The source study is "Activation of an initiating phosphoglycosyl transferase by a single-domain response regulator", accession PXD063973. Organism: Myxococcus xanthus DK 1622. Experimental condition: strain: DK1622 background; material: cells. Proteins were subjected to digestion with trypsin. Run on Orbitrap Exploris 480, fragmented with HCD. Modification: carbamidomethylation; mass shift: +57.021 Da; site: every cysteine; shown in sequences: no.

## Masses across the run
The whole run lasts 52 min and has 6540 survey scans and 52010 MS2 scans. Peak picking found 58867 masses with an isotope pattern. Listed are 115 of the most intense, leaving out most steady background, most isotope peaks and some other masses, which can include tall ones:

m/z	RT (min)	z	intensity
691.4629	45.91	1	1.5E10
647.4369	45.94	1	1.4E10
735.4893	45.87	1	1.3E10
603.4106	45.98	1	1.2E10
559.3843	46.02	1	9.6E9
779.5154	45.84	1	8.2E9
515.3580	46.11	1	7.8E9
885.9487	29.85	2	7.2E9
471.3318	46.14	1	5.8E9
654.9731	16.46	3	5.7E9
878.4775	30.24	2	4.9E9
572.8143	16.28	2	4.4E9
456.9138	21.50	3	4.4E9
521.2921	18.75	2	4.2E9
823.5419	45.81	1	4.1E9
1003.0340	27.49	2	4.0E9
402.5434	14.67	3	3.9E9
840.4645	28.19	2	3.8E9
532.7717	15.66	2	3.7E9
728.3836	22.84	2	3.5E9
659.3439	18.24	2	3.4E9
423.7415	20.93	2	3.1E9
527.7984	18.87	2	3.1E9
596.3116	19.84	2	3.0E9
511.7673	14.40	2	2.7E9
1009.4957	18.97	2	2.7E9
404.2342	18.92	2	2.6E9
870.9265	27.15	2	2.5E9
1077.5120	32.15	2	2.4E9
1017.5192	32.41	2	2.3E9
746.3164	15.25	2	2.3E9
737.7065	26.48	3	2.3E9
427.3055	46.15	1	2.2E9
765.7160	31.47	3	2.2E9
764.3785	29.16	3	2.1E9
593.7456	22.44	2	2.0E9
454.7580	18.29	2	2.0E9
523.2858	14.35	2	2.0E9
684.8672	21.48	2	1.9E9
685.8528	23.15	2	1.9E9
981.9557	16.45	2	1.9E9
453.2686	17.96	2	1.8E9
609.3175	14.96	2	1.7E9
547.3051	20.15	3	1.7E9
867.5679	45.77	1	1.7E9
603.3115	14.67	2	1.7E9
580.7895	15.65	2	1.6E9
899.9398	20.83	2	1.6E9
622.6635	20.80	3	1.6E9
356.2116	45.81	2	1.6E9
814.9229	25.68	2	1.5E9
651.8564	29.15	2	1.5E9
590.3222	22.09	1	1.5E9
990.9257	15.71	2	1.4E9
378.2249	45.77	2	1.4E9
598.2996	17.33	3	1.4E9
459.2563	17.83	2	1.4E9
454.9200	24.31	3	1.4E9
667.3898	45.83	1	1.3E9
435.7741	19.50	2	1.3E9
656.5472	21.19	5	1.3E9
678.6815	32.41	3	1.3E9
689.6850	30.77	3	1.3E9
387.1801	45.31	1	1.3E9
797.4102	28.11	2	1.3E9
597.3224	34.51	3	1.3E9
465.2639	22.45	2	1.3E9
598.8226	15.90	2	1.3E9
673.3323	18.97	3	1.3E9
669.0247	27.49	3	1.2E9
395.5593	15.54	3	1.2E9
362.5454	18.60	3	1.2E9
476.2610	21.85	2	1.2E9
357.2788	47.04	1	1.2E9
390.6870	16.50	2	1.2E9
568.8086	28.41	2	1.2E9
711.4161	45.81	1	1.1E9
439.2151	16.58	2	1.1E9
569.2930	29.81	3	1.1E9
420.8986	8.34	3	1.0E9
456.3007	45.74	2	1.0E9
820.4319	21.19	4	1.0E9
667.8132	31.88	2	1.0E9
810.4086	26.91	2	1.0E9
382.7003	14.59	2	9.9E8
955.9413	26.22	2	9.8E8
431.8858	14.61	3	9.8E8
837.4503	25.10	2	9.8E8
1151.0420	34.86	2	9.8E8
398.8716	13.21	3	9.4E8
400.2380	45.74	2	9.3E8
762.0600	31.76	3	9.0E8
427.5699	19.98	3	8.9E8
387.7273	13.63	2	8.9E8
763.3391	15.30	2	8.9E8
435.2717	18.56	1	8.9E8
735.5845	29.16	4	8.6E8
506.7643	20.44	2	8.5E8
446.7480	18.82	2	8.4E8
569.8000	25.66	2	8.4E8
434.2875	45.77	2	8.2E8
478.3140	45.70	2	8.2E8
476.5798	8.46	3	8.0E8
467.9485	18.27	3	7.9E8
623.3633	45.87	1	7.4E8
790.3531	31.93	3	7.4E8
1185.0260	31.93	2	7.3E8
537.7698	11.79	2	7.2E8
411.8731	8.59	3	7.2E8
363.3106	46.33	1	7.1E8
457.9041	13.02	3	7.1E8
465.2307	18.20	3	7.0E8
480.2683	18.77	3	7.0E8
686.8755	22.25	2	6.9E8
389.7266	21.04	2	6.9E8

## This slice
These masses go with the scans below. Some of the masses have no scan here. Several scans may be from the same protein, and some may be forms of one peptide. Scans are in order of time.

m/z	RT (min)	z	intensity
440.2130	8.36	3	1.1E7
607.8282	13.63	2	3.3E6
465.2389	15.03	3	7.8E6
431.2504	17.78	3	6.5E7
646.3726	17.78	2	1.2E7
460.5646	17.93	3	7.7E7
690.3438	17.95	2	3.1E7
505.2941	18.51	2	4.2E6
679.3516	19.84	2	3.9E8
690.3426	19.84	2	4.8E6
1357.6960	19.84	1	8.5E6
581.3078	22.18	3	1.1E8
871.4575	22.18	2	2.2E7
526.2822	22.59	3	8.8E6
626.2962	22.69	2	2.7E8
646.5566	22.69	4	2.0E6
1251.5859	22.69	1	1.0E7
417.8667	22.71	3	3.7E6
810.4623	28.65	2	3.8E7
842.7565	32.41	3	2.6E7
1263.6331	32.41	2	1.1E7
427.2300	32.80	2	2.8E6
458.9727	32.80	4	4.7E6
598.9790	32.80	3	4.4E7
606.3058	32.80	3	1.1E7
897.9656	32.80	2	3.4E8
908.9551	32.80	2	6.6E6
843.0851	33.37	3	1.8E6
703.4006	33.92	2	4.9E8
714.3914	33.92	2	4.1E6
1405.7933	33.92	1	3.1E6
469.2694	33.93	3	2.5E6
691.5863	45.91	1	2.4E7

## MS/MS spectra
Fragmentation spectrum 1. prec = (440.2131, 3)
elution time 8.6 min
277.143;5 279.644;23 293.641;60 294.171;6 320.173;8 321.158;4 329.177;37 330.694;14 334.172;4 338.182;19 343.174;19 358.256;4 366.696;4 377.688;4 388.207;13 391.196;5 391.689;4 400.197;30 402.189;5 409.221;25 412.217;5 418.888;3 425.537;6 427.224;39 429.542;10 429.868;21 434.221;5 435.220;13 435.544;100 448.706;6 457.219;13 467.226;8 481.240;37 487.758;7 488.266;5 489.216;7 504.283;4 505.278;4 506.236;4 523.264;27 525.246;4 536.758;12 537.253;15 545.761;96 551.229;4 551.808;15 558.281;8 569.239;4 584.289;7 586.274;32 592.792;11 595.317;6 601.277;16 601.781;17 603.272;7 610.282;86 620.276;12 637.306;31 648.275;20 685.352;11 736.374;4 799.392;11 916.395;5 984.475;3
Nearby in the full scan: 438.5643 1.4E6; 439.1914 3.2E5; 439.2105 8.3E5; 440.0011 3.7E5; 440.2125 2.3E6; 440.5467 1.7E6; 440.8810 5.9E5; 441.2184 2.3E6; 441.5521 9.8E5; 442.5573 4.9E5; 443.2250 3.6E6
Fragment assignments:
y5++ 330.69
y6++ 388.21
y8++ 481.24
y4 504.28
y9-H2O++ 536.76
y9-NH3++ 537.25
y9++ 545.76
y10-H2O++ 601.28
y10-H2O++ isotope 601.78
y10++ 610.28
Sequences that fit:
- VEEGEDRSLER: 99%

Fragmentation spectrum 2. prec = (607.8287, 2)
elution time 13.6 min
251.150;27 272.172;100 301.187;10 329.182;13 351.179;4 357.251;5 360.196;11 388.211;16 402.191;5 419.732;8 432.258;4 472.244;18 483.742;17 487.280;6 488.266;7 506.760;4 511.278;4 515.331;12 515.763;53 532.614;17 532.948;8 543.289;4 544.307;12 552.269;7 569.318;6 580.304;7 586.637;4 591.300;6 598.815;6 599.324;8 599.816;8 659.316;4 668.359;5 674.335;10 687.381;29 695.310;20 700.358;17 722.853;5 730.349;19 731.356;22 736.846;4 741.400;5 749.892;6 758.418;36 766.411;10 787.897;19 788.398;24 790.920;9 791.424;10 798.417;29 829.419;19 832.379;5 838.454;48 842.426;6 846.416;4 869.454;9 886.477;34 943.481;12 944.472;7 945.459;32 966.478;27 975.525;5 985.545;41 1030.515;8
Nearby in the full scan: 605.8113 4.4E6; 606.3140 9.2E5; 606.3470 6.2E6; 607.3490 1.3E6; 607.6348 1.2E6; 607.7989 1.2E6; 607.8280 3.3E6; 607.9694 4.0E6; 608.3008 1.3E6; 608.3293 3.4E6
Fragment assignments:
a3 301.19
b3 329.18
y5 515.33
y7 687.38
y8 758.42
y9-NH3 869.45
y9 886.48
y10 985.55
Sequences that fit:
- TQVQAGDAVVAR: 90%

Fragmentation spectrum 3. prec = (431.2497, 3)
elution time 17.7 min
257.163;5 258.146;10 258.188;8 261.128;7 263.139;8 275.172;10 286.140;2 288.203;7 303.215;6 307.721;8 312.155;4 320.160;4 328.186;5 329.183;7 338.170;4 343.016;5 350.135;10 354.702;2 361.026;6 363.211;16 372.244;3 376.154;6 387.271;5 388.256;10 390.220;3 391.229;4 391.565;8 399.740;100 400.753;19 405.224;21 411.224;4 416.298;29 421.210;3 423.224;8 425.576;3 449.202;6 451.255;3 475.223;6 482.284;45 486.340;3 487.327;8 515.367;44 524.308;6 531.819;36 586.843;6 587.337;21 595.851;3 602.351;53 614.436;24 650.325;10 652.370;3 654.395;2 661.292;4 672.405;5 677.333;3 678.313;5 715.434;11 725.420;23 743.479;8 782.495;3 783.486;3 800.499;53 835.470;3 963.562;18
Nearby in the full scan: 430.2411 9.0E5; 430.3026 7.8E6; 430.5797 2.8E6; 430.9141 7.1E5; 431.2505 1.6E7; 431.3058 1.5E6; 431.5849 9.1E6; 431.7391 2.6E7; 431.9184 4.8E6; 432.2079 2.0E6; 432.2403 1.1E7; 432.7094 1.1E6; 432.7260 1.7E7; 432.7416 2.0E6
Fragment assignments:
y4++ 258.19
int(VY) 263.14
int(GEV) 286.14
y2 303.22
y5++ 307.72
b3-NH3 312.16
int(VYG) 320.16
int(EVV) 328.19
b3 329.18
int(YGE) 350.14
y6++ 372.24
y7++ 400.75
y3 416.30
p-NH3+++ 425.58
int(VYGE) 449.20
b4-NH3 475.22
y8++ 482.28
y4 515.37
y9++ 531.82
y10-H2O++ 586.84
y10-NH3++ 587.34
y10++ 595.85
y5 614.44
b6 678.31
y6 743.48
y7-H2O 782.50
y7 800.50
y8 963.56
Sequences that fit:
- TQVYGEVVLRK: 99%
Probably mixed in: M[+15.9949]IDVLQK, 2+, precursor 431.74. Ions: b2 261.13, y2 275.17, b3 376.15, y3 388.26, y4 487.33, y5 602.35, y6 715.43

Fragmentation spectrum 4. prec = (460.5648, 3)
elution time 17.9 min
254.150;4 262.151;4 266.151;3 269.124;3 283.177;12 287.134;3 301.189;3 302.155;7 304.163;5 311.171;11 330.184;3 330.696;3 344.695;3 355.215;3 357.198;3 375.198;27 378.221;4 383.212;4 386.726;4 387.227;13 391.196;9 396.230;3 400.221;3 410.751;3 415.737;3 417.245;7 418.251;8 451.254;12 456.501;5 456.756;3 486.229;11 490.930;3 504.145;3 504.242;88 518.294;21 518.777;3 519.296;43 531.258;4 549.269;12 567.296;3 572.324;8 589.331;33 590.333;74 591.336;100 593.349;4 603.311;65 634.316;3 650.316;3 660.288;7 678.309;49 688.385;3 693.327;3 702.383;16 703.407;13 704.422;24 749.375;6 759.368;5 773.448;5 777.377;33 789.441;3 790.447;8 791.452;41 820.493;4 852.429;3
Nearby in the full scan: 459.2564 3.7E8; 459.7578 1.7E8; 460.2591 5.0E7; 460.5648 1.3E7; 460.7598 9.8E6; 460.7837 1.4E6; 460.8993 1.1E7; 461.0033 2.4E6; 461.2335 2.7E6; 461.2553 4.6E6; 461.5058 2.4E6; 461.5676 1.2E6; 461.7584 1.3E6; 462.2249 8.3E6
Fragment assignments:
y5++ 302.16
y3 375.20
b3 391.20
y4-H2O 486.23
y4 504.24
b5-H2O 531.26
b5 549.27
y5 603.31
a6 650.32
b6 678.31
y6 702.38
b7-H2O 759.37
b7 777.38
Sequences that fit:
- KDFSAEVVEEAR: 98%
Probably mixed in: GASLATLER, 2+, precursor 459.26. Ions: y2 304.16, b5 400.22, y3 417.25, y4 518.29, y5 589.33, y7 789.44

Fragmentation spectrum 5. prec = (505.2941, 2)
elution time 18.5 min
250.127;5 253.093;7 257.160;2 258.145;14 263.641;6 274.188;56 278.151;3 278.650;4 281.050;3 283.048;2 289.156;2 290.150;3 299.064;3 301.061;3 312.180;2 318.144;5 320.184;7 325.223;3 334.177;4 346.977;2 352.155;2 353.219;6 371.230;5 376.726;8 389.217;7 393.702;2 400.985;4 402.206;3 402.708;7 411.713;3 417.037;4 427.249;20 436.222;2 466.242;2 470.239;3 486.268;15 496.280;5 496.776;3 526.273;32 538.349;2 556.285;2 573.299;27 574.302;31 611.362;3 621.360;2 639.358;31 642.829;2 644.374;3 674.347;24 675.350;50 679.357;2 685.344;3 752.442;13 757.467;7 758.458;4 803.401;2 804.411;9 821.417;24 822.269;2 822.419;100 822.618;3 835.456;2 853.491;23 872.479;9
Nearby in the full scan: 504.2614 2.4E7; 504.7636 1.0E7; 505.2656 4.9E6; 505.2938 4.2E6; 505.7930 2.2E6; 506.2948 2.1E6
Fragment assignments:
b3 258.15
y4++ 263.64
y2 290.15
y5++ 320.18
b4-H2O 353.22
b4 371.23
y6++ 376.73
y3 389.22
y7++ 427.25
p-H2O++ 496.28
p-NH3++ 496.78
y4 526.27
y5 639.36
y6 752.44
b8 835.46
y7 853.49
Sequences that fit:
- GVTLLHVDR: 99%
Probably mixed in: SVFTSPDVR, 2+, precursor 504.26. Ions: y2 274.19, b3 334.18, y4 486.27, y5 573.30, y6 674.35, y7 821.42

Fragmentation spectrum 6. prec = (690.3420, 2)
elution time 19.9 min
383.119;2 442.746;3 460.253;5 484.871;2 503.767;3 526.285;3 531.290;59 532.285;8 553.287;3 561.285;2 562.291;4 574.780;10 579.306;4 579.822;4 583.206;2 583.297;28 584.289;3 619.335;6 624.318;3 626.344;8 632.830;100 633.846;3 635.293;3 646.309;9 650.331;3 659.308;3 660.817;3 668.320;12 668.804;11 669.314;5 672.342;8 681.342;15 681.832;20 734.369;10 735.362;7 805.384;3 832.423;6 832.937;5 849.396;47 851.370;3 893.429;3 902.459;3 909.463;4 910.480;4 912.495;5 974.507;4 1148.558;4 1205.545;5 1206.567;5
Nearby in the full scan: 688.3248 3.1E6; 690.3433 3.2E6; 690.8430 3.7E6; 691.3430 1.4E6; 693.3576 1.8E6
Fragment assignments: nothing assigned
Sequences that fit: no peptide assigned

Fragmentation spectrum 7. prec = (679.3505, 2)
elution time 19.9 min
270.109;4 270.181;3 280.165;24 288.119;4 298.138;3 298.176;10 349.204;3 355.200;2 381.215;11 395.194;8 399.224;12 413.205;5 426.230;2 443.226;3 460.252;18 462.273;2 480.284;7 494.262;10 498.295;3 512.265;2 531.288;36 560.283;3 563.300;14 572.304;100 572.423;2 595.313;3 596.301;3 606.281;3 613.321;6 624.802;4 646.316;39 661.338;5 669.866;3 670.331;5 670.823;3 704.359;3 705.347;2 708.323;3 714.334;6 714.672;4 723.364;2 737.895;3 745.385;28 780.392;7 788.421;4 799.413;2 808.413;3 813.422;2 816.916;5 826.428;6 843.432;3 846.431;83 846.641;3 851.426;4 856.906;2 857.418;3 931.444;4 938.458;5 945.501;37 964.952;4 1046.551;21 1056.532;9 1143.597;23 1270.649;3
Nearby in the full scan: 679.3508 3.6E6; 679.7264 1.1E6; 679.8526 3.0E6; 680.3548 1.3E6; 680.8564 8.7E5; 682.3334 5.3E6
Fragment assignments:
int(VPT-H2O) 280.17
int(VPT) 298.18
b4-H2O 395.19
int(PTVT) 399.22
b4 413.21
y4-NH3 443.23
y4 460.25
b5-H2O 494.26
int(PTVTV) 498.30
y5 531.29
y11-H2O++ 563.30
y11++ 572.30
b6-H2O 595.31
b6 613.32
y6 646.32
y7 745.39
y8 846.43
y9 945.50
y10 1046.55
y11 1143.60
Sequences that fit:
- DVPTVTVDAPSTR: 99%

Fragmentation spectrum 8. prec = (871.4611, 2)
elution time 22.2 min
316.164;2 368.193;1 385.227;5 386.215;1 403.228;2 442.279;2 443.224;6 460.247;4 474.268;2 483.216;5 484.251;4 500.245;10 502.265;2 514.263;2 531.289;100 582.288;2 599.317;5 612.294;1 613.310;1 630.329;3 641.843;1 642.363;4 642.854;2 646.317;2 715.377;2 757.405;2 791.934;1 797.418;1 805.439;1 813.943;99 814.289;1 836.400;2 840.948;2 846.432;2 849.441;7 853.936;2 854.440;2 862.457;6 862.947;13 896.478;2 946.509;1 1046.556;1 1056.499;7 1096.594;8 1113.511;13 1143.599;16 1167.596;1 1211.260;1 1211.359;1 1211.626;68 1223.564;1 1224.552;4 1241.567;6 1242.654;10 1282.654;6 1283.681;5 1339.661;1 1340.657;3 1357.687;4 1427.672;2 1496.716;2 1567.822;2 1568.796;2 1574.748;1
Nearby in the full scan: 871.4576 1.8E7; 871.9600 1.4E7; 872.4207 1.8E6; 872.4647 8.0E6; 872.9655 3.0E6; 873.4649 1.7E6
Compared with scan 7, this peptide measures about 384.22 Da heavier. Recurring here: scan 7's y4, y5, y6, y8, y10 and y11. Shifted by that mass: scan 7's b4 to 797.42 (b7 here).
Fragment assignments:
b3-NH3 368.19
b3 385.23
y4-NH3 443.22
y4 460.25
b4-NH3 483.22
b4 500.25
y5-NH3 514.26
y5 531.29
b5-NH3 582.29
b5 599.32
b12++ 641.84
y6 646.32
y14++ 757.41
b7 797.42
y15-NH3++ 805.44
y15++ 813.94
y8 846.43
p-H2O++ 862.46
p-NH3++ 862.95
b8 896.48
y10 1046.56
b10 1096.59
y11 1143.60
b11 1211.63
y12 1242.65
b12 1282.65
y13-H2O 1339.66
y13-NH3 1340.66
y13 1357.69
b15 1567.82
Sequences that fit:
- DLRDVPTVTVDAPSTR: 99%
Probably mixed in: APFSVQGPEDDASPVAR, 2+, precursor 871.92. Ions: b3 316.16, y4 442.28, b5 502.27, y7 715.38, y10 1056.50, y11 1113.51, y12 1241.57, y14 1427.67, y15 1574.75

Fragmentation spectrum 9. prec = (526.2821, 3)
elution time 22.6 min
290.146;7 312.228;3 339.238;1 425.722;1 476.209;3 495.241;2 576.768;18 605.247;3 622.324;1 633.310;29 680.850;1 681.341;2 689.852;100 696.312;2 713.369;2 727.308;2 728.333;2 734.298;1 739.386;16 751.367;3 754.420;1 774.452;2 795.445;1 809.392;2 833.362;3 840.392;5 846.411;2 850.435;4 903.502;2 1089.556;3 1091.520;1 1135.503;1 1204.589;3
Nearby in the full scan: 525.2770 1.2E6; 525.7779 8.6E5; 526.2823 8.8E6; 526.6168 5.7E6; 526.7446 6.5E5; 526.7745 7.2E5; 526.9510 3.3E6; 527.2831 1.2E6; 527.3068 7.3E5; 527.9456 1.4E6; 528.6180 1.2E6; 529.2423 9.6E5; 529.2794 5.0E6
Fragment assignments:
y2 290.15
b3 312.23
y4 476.21
y8++ 495.24
y9++ 576.77
y5 605.25
y10++ 633.31
y11-H2O++ 680.85
y11-NH3++ 681.34
y11++ 689.85
y6 734.30
y12++ 739.39
y7 833.36
y9-NH3 1135.50
Sequences that fit:
- VVLLYRVEEGEDR: 99%

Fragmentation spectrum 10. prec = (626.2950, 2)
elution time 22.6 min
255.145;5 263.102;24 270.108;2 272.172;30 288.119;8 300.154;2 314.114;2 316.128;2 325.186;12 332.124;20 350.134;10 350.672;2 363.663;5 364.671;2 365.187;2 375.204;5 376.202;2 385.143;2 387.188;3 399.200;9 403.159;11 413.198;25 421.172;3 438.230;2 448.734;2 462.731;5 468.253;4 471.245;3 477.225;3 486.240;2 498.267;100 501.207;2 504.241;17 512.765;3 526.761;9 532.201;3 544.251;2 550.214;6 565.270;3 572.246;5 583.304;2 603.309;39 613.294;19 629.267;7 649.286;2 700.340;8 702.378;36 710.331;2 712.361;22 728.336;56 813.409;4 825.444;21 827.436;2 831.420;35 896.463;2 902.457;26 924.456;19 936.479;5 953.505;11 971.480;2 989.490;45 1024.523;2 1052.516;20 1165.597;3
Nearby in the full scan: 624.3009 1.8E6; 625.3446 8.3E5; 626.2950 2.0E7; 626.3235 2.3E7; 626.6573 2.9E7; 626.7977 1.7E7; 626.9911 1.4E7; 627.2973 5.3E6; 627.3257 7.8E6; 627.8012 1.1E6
Relative to scan 4, the neutral mass is about 128.10 Da lighter. Recurring here: scan 4's y4, y5 and y6. Moved by the same mass: that scan's b3 to 263.10 (b2 here), b5 to 421.17 (b4 here), b6 to 550.21 (b5 here), b7 to 649.29 (b6 here).
Fragment assignments:
b2 263.10
int(SAE-H2O) 270.11
int(SAE) 288.12
int(AEV) 300.15
b3-H2O 332.12
b3 350.13
int(SAEV) 387.19
b4-H2O 403.16
b4 421.17
y4 504.24
b5-H2O 532.20
b5 550.21
y5 603.31
b6 649.29
y6 702.38
y7-H2O 813.41
y7 831.42
y8 902.46
y9-H2O 971.48
y9 989.49
Sequences that fit:
- DFSAEVVEEAR: 99%
Probably mixed in: YAEHAGVPVQIVDPEPR, 3+, precursor 626.32. Ions: y2 272.17, y4 498.27, b4 501.21, b5 572.25, y5 613.29, b6 629.27, y6 712.36, b7 728.34, y7 825.44, b9 924.46, y8 953.51, b10 1052.52, b11 1165.60

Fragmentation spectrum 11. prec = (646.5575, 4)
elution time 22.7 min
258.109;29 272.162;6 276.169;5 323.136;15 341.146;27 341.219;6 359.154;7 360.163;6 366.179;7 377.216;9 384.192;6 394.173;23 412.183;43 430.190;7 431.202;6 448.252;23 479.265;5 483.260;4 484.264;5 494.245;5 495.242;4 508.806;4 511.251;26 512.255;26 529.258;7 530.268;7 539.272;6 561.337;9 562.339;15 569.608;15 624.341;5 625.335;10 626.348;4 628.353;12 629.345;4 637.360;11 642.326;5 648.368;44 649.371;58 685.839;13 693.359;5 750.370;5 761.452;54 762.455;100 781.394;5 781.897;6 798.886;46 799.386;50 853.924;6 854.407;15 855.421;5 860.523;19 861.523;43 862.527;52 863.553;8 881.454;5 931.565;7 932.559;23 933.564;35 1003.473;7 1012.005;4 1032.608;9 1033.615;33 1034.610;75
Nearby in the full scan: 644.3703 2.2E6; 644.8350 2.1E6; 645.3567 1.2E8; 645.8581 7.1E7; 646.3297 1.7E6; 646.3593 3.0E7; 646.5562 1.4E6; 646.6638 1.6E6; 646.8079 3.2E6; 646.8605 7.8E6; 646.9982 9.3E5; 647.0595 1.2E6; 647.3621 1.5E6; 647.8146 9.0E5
Fragment assignments: nothing assigned
Sequences that fit: none found
Seems to contain ions of: EQTAVLSIATTR, 2+, precursor 645.36. Ions: b2 258.11, y2 276.17, b3 359.15, y3 377.22, b4 430.19, y4 448.25, b5 529.26, y5 561.34, y6 648.37, y7 761.45, y8 860.52, y10 1032.61

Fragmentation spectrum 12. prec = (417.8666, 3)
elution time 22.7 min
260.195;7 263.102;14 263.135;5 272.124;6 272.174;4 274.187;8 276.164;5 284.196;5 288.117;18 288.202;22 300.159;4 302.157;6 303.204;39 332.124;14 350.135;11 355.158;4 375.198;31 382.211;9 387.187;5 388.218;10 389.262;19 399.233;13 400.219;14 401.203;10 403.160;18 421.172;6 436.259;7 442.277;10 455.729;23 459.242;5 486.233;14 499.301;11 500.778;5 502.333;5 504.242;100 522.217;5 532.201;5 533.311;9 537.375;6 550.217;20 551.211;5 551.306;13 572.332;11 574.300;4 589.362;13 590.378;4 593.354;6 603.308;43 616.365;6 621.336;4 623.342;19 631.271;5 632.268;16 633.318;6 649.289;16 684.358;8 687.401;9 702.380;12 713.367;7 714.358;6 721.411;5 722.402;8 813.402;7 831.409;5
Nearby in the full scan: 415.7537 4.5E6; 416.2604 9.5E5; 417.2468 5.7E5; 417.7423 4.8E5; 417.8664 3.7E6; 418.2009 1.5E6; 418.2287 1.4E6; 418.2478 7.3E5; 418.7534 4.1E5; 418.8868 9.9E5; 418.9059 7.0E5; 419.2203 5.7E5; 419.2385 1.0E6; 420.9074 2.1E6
Same neutral mass as scan 10, in a different charge state and at about the same time. Recurring here: scan 10's b3, b4, b5, b6, y4, y5, y6 and y7.
Fragment assignments:
b2 263.10
int(SAE) 288.12
y5++ 302.16
b3-H2O 332.12
b3 350.14
y3 375.20
int(SAEV) 387.19
b4-H2O 403.16
b4 421.17
y4-H2O 486.23
y4 504.24
a5 522.22
b5-H2O 532.20
b5 550.22
y5 603.31
b6-H2O 631.27
b6 649.29
y6-H2O 684.36
y6 702.38
y7-H2O 813.40
y7 831.41
Sequences that fit:
- DFSAEVVEEAR: 99%

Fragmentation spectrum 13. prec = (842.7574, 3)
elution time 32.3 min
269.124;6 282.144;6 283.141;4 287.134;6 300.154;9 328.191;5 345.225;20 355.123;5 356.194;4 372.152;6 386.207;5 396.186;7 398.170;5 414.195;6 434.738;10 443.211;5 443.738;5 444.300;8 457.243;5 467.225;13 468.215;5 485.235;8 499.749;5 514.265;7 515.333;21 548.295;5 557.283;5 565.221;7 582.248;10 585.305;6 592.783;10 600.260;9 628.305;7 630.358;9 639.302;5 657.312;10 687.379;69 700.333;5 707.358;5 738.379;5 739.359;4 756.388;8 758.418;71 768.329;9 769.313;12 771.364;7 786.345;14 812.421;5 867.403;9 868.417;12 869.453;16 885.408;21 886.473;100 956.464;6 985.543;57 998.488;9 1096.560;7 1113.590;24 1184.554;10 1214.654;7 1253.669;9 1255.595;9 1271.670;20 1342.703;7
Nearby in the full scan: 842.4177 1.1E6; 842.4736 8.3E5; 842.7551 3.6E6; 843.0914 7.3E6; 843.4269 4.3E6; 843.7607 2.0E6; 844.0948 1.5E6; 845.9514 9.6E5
Relative to scan 2, this peptide measures about 1311.61 Da heavier. Shared peaks include scan 2's y5, y7, y8, y9 and y10.
Fragment assignments:
int(GTQ-H2O) 269.12
b3-H2O 282.14
int(GTQ) 287.13
b3 300.15
y3 345.23
int(QVQ) 356.19
int(ANAD) 372.15
a4 386.21
b4-H2O 396.19
b4 414.20
y9-H2O++ 434.74
y9++ 443.74
y4 444.30
a5 457.24
b5-H2O 467.23
b5-NH3 468.22
b5 485.24
int(DWVL) 514.27
y5 515.33
y11-H2O++ 548.30
b6-H2O 582.25
b6 600.26
y6 630.36
y7 687.38
y16-NH3++ 756.39
y8 758.42
b7-H2O 768.33
b7-NH3 769.31
b7 786.35
y17-H2O++ 812.42
b8-H2O 867.40
y9-NH3 869.45
b8 885.41
y9 886.47
y10 985.54
b9 998.49
y11-NH3 1096.56
y11 1113.59
b11 1184.55
y12 1214.65
y13-H2O 1253.67
b12 1255.60
y13 1271.67
y14 1342.70
Sequences that fit:
- EVANADWVLDAAGTQVQAGDAVVAR: 99%

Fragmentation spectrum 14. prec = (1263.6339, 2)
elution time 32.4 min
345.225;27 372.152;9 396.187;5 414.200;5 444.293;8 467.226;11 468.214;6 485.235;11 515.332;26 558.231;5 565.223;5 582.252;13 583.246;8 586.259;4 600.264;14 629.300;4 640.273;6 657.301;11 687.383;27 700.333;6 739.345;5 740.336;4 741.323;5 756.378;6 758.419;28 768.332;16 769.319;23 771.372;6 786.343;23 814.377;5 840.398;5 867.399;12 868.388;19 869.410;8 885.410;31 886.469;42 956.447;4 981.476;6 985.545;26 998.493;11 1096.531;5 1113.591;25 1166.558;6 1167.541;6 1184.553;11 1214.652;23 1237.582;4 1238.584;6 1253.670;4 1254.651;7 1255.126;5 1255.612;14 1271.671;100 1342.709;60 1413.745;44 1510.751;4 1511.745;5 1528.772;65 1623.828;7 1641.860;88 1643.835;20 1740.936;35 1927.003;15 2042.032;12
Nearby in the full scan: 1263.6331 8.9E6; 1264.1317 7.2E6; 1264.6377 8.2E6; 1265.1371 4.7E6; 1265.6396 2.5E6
The same neutral mass as scan 13, in a different charge state and at about the same time. The peaks in common include that scan's y7, y8, y9, y10, y11, y12, y13 and y14.
Fragment assignments:
y3 345.23
int(ANAD) 372.15
b4-H2O 396.19
b4 414.20
y4 444.29
b5-H2O 467.23
b5-NH3 468.21
b5 485.24
y5 515.33
b6-H2O 582.25
b6 600.26
y7 687.38
y16-NH3++ 756.38
y8 758.42
b7-H2O 768.33
b7-NH3 769.32
b7 786.34
b8-H2O 867.40
b8-NH3 868.39
b8 885.41
y9 886.47
b9-NH3 981.48
y10 985.55
b9 998.49
y11 1113.59
b11-H2O 1166.56
b11-NH3 1167.54
b11 1184.55
y12 1214.65
b12-H2O 1237.58
b12-NH3 1238.58
y13-H2O 1253.67
p-NH3++ 1255.13
b12 1255.61
y13 1271.67
y14 1342.71
y15 1413.75
y16-H2O 1510.75
y16-NH3 1511.75
y16 1528.77
y17-H2O 1623.83
y17 1641.86
y18 1740.94
y19 1927.00
y20 2042.03
Sequences that fit:
- EVANADWVLDAAGTQVQAGDAVVAR: 99%

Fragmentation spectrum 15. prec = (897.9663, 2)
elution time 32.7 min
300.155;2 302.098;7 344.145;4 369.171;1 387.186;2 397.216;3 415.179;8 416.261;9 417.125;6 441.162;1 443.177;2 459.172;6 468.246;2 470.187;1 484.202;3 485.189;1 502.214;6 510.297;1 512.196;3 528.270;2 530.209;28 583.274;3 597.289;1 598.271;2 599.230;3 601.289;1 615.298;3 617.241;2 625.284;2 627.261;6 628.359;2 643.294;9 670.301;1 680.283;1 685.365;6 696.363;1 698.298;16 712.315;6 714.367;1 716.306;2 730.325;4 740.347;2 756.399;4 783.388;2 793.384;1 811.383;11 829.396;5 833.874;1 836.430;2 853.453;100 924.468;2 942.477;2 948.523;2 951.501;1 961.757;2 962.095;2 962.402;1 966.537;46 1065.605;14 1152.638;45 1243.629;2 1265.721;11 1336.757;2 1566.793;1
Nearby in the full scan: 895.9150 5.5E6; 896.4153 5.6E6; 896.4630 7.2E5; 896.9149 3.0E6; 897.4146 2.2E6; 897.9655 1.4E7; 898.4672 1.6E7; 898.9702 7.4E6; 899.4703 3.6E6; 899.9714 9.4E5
Fragment assignments:
int(DAI) 300.16
int(DDA) 302.10
b3 344.15
int(DAIS) 387.19
int(IDDA) 415.18
y4 416.26
b4-H2O 441.16
b4 459.17
a5 502.21
b5-H2O 512.20
b5 530.21
a6 615.30
b6-H2O 625.28
b6 643.29
y7 685.37
b7-H2O 712.32
b7 730.33
y8 756.40
b8-H2O 811.38
b8 829.40
y9-NH3 836.43
y9 853.45
b9-H2O 924.47
b9 942.48
y10-H2O 948.52
y10 966.54
y11 1065.61
y12 1152.64
y13 1265.72
y14 1336.76
Sequences that fit:
- DIDDAISVLPAGPDGALR: 99%

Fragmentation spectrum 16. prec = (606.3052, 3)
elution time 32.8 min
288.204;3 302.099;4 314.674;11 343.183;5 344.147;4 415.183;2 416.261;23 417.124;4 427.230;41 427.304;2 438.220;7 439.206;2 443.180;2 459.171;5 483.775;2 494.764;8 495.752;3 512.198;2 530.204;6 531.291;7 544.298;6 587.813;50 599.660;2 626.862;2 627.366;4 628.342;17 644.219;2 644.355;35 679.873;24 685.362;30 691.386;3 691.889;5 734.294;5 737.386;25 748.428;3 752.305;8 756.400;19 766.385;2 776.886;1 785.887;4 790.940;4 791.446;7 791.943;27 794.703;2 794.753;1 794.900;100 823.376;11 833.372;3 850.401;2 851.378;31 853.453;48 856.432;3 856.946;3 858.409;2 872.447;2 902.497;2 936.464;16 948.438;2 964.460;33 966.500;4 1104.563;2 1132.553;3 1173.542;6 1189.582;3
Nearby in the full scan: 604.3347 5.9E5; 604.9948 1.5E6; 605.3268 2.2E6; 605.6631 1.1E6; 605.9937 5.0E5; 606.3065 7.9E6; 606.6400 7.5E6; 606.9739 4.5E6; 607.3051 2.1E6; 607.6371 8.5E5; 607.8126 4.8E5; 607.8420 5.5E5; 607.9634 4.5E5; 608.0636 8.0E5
Fragment assignments: nothing assigned
Sequences that fit: unknown

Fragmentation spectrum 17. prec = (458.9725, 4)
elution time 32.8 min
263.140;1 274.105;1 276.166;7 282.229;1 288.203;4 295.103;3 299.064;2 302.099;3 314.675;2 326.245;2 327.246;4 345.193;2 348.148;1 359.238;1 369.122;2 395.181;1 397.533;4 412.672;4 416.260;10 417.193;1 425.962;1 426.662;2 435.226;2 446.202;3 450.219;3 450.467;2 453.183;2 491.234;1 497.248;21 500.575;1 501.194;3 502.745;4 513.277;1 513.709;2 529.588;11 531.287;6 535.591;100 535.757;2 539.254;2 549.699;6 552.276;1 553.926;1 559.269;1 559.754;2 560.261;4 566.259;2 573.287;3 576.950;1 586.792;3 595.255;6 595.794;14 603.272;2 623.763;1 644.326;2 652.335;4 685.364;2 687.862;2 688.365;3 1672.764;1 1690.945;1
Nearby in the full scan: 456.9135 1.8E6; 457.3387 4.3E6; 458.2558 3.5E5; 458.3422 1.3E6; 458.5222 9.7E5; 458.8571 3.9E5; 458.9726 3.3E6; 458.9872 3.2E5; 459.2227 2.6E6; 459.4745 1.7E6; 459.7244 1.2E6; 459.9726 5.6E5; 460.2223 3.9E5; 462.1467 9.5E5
Fragment assignments: nothing assigned
Sequences that fit: none found

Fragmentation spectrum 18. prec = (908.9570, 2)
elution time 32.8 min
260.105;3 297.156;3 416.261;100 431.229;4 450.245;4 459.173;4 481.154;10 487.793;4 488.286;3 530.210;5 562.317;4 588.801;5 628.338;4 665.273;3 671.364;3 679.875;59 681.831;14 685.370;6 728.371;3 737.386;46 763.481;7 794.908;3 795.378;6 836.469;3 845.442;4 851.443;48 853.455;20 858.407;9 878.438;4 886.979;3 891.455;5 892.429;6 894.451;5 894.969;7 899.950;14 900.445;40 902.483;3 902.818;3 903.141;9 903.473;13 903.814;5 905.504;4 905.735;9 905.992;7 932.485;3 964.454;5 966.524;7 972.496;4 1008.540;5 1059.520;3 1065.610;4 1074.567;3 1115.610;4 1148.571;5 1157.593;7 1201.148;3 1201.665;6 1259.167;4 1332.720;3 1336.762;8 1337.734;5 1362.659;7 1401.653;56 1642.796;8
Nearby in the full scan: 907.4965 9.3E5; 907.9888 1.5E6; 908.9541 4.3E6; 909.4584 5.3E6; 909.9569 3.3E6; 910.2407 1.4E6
Fragment assignments: nothing assigned
Sequences that fit: no confident match

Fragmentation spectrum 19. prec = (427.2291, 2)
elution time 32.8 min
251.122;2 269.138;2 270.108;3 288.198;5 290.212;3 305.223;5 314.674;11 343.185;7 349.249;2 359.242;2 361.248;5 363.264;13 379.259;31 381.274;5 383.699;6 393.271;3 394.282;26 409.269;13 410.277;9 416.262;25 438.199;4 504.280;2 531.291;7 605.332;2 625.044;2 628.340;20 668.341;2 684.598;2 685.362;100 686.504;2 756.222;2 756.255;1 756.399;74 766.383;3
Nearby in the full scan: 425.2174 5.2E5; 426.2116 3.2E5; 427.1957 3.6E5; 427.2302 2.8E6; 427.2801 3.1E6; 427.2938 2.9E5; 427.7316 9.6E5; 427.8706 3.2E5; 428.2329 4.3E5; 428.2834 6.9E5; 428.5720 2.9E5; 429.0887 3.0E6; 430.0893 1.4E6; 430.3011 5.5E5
Compared with scan 15, the neutral mass is about 941.47 Da lighter. The two peak together, so the shorter may have broken off the longer in the ion source. Recurring here: that scan's y4, y7 and y8.
Fragment assignments:
int(GPD) 270.11
y6++ 314.67
y7++ 343.19
y3 359.24
y4 416.26
b5 438.20
y5 531.29
y6 628.34
y7-NH3 668.34
y7 685.36
y8 756.40
Sequences that fit:
- PAGPDGALR: 99%

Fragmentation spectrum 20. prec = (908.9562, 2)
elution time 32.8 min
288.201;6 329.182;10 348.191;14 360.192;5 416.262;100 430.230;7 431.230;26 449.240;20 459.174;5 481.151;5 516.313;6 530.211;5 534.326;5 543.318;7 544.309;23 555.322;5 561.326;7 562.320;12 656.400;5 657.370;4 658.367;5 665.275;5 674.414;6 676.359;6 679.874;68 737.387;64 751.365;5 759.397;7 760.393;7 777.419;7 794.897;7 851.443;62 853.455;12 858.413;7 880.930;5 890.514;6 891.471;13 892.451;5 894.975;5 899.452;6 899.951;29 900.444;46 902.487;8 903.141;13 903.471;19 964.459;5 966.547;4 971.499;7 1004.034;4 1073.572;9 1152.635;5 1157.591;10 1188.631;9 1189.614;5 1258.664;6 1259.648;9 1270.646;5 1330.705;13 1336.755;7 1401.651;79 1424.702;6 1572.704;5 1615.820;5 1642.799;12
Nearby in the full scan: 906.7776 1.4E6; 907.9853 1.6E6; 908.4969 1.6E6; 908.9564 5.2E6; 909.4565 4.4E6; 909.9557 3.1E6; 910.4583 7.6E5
Fragment assignments: nothing assigned
Sequences that fit: no reliable match

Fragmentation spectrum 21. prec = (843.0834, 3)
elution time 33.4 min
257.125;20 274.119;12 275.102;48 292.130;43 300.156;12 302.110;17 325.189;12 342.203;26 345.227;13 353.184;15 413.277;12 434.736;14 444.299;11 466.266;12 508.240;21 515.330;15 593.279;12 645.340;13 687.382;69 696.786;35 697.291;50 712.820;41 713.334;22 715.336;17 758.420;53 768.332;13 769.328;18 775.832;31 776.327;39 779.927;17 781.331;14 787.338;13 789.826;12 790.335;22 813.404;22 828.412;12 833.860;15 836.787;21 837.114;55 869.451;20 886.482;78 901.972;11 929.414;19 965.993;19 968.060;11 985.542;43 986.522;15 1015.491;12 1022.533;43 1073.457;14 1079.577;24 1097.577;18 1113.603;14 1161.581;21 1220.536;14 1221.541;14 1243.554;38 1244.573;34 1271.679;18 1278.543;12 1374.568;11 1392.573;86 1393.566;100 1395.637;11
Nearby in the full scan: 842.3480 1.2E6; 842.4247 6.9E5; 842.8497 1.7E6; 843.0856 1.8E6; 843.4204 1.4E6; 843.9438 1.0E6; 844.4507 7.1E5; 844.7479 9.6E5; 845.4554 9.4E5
Compared with scan 14, this peptide measures about 0.98 Da heavier. Recurring here: scan 14's y4, y5, y7, y8, y9, y10, y11 and y13.
Fragment assignments:
int(QAG) 257.13
b3 300.16
y3 345.23
y9-H2O++ 434.74
y4 444.30
y5 515.33
y7 687.38
y8 758.42
b7-H2O 769.33
b7 787.34
y9-NH3 869.45
y9 886.48
y10 985.54
y11 1113.60
y13 1271.68
Sequences that fit:
- EVAN[+0.9840]ADWVLDAAGTQVQAGDAVVAR: 75%

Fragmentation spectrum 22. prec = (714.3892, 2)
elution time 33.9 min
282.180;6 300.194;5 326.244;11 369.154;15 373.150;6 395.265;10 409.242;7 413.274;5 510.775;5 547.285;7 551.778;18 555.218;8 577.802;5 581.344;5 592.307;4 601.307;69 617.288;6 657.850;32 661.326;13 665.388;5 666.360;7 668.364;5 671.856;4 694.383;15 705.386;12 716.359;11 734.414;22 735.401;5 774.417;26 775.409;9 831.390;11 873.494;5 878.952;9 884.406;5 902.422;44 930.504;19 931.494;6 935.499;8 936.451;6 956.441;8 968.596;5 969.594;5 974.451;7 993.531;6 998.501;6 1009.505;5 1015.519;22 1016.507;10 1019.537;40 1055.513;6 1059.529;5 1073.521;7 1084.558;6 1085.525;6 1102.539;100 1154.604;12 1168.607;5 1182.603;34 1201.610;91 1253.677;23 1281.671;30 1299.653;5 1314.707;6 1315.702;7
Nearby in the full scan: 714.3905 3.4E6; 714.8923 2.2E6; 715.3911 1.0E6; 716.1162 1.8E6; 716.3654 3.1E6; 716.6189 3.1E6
Fragment assignments:
int(LVS-H2O) 282.18
int(LVS) 300.19
b3 326.24
b4-H2O 395.27
y3 409.24
b4 413.27
y10++ 551.78
y11-H2O++ 592.31
y11++ 601.31
y5 617.29
y12++ 657.85
p-H2O++ 705.39
y6 716.36
y7 831.39
y8-H2O 884.41
y8 902.42
y9 1015.52
b10 1019.54
y10-NH3 1085.53
y10 1102.54
a11 1154.60
b11 1182.60
y11 1201.61
a12 1253.68
b12 1281.67
Sequences that fit:
- LLVSIADVGEYVK with a sodium ion in place of a proton (+21.982 Da); the site is not settled: 90%

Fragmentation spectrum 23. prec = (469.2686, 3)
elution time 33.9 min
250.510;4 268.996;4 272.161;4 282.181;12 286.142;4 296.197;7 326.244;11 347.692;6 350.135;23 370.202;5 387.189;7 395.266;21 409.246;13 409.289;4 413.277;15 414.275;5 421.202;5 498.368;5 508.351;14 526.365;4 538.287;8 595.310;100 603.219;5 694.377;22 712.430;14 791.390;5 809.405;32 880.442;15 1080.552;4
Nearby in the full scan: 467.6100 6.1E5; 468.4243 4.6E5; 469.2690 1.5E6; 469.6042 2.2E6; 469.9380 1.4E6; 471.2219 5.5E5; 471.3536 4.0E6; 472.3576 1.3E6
Against scan 22, the neutral mass is about 21.98 Da lighter. The peaks in common include that scan's b3, b4 and y3. Shifted by that mass: that scan's y5 to 595.31, y6 to 694.38, y7 to 809.41, y8 to 880.44, y10 to 1080.55.
Fragment assignments:
int(SIA) 272.16
int(ADV) 286.14
b3 326.24
y6++ 347.69
int(GEY) 350.14
int(SIAD) 387.19
b4-H2O 395.27
y3 409.25
b4 413.28
a5 498.37
b5-H2O 508.35
b5 526.37
y4 538.29
y5 595.31
y6 694.38
b7 712.43
y7-H2O 791.39
y7 809.41
y8 880.44
y10 1080.55
Sequences that fit:
- LLVSIADVGEYVK: 99%

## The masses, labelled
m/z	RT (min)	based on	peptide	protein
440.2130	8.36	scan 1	VEEGEDRSLER	exoribonuclease II (Q1DGB6)
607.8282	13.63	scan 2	TQVQAGDAVVAR	exoribonuclease II (Q1DGB6)
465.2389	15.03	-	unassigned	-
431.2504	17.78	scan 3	TQVYGEVVLRK	exoribonuclease II (Q1DGB6)
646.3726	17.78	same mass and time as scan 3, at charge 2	TQVYGEVVLRK	exoribonuclease II (Q1DGB6)
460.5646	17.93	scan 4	KDFSAEVVEEAR	exoribonuclease II (Q1DGB6)
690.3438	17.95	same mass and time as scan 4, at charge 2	KDFSAEVVEEAR	exoribonuclease II (Q1DGB6)
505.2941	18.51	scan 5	GVTLLHVDR	exoribonuclease II (Q1DGB6)
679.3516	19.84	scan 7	DVPTVTVDAPSTR	exoribonuclease II (Q1DGB6)
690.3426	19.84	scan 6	unassigned	-
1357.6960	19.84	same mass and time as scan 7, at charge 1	DVPTVTVDAPSTR	exoribonuclease II (Q1DGB6)
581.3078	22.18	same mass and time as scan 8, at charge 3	DLRDVPTVTVDAPSTR	exoribonuclease II (Q1DGB6)
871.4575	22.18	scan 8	DLRDVPTVTVDAPSTR	exoribonuclease II (Q1DGB6)
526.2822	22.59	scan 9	VVLLYRVEEGEDR	exoribonuclease II (Q1DGB6)
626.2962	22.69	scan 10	DFSAEVVEEAR	exoribonuclease II (Q1DGB6)
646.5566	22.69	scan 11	unassigned	-
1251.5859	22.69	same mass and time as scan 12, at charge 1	DFSAEVVEEAR	exoribonuclease II (Q1DGB6)
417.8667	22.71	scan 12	DFSAEVVEEAR	exoribonuclease II (Q1DGB6)
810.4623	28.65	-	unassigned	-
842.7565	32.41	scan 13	EVANADWVLDAAGTQVQAGDAVVAR	exoribonuclease II (Q1DGB6)
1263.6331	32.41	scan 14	EVANADWVLDAAGTQVQAGDAVVAR	exoribonuclease II (Q1DGB6)
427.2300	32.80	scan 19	PAGPDGALR	exoribonuclease II (Q1DGB6)
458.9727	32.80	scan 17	unassigned	-
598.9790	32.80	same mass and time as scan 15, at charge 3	DIDDAISVLPAGPDGALR	exoribonuclease II (Q1DGB6)
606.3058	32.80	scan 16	unassigned	-
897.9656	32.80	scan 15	DIDDAISVLPAGPDGALR	exoribonuclease II (Q1DGB6)
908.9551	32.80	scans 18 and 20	unassigned	-
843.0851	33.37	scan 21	EVAN[+0.9840]ADWVLDAAGTQVQAGDAVVAR (uncertain)	exoribonuclease II (Q1DGB6), if the peptide is right
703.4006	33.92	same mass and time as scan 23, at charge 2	LLVSIADVGEYVK	exoribonuclease II (Q1DGB6)
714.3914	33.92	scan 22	LLVSIADVGEYVK + a sodium ion in place of a proton (+21.982 Da) (site open)	exoribonuclease II (Q1DGB6)
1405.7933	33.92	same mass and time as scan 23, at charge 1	LLVSIADVGEYVK	exoribonuclease II (Q1DGB6)
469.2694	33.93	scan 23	LLVSIADVGEYVK	exoribonuclease II (Q1DGB6)
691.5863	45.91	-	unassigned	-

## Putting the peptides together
- Scans 1, 2, 3, 4, 5, 7, 8, 9, 10, 12, 13, 14, 15, 19, 22 and 23: 13 peptides of exoribonuclease II (MXAN_0024, Q1DGB6). These scans cover residues 78-122, 128-144, 153-164 and 178-224 of its 631 residues. Scan 21 may belong here too.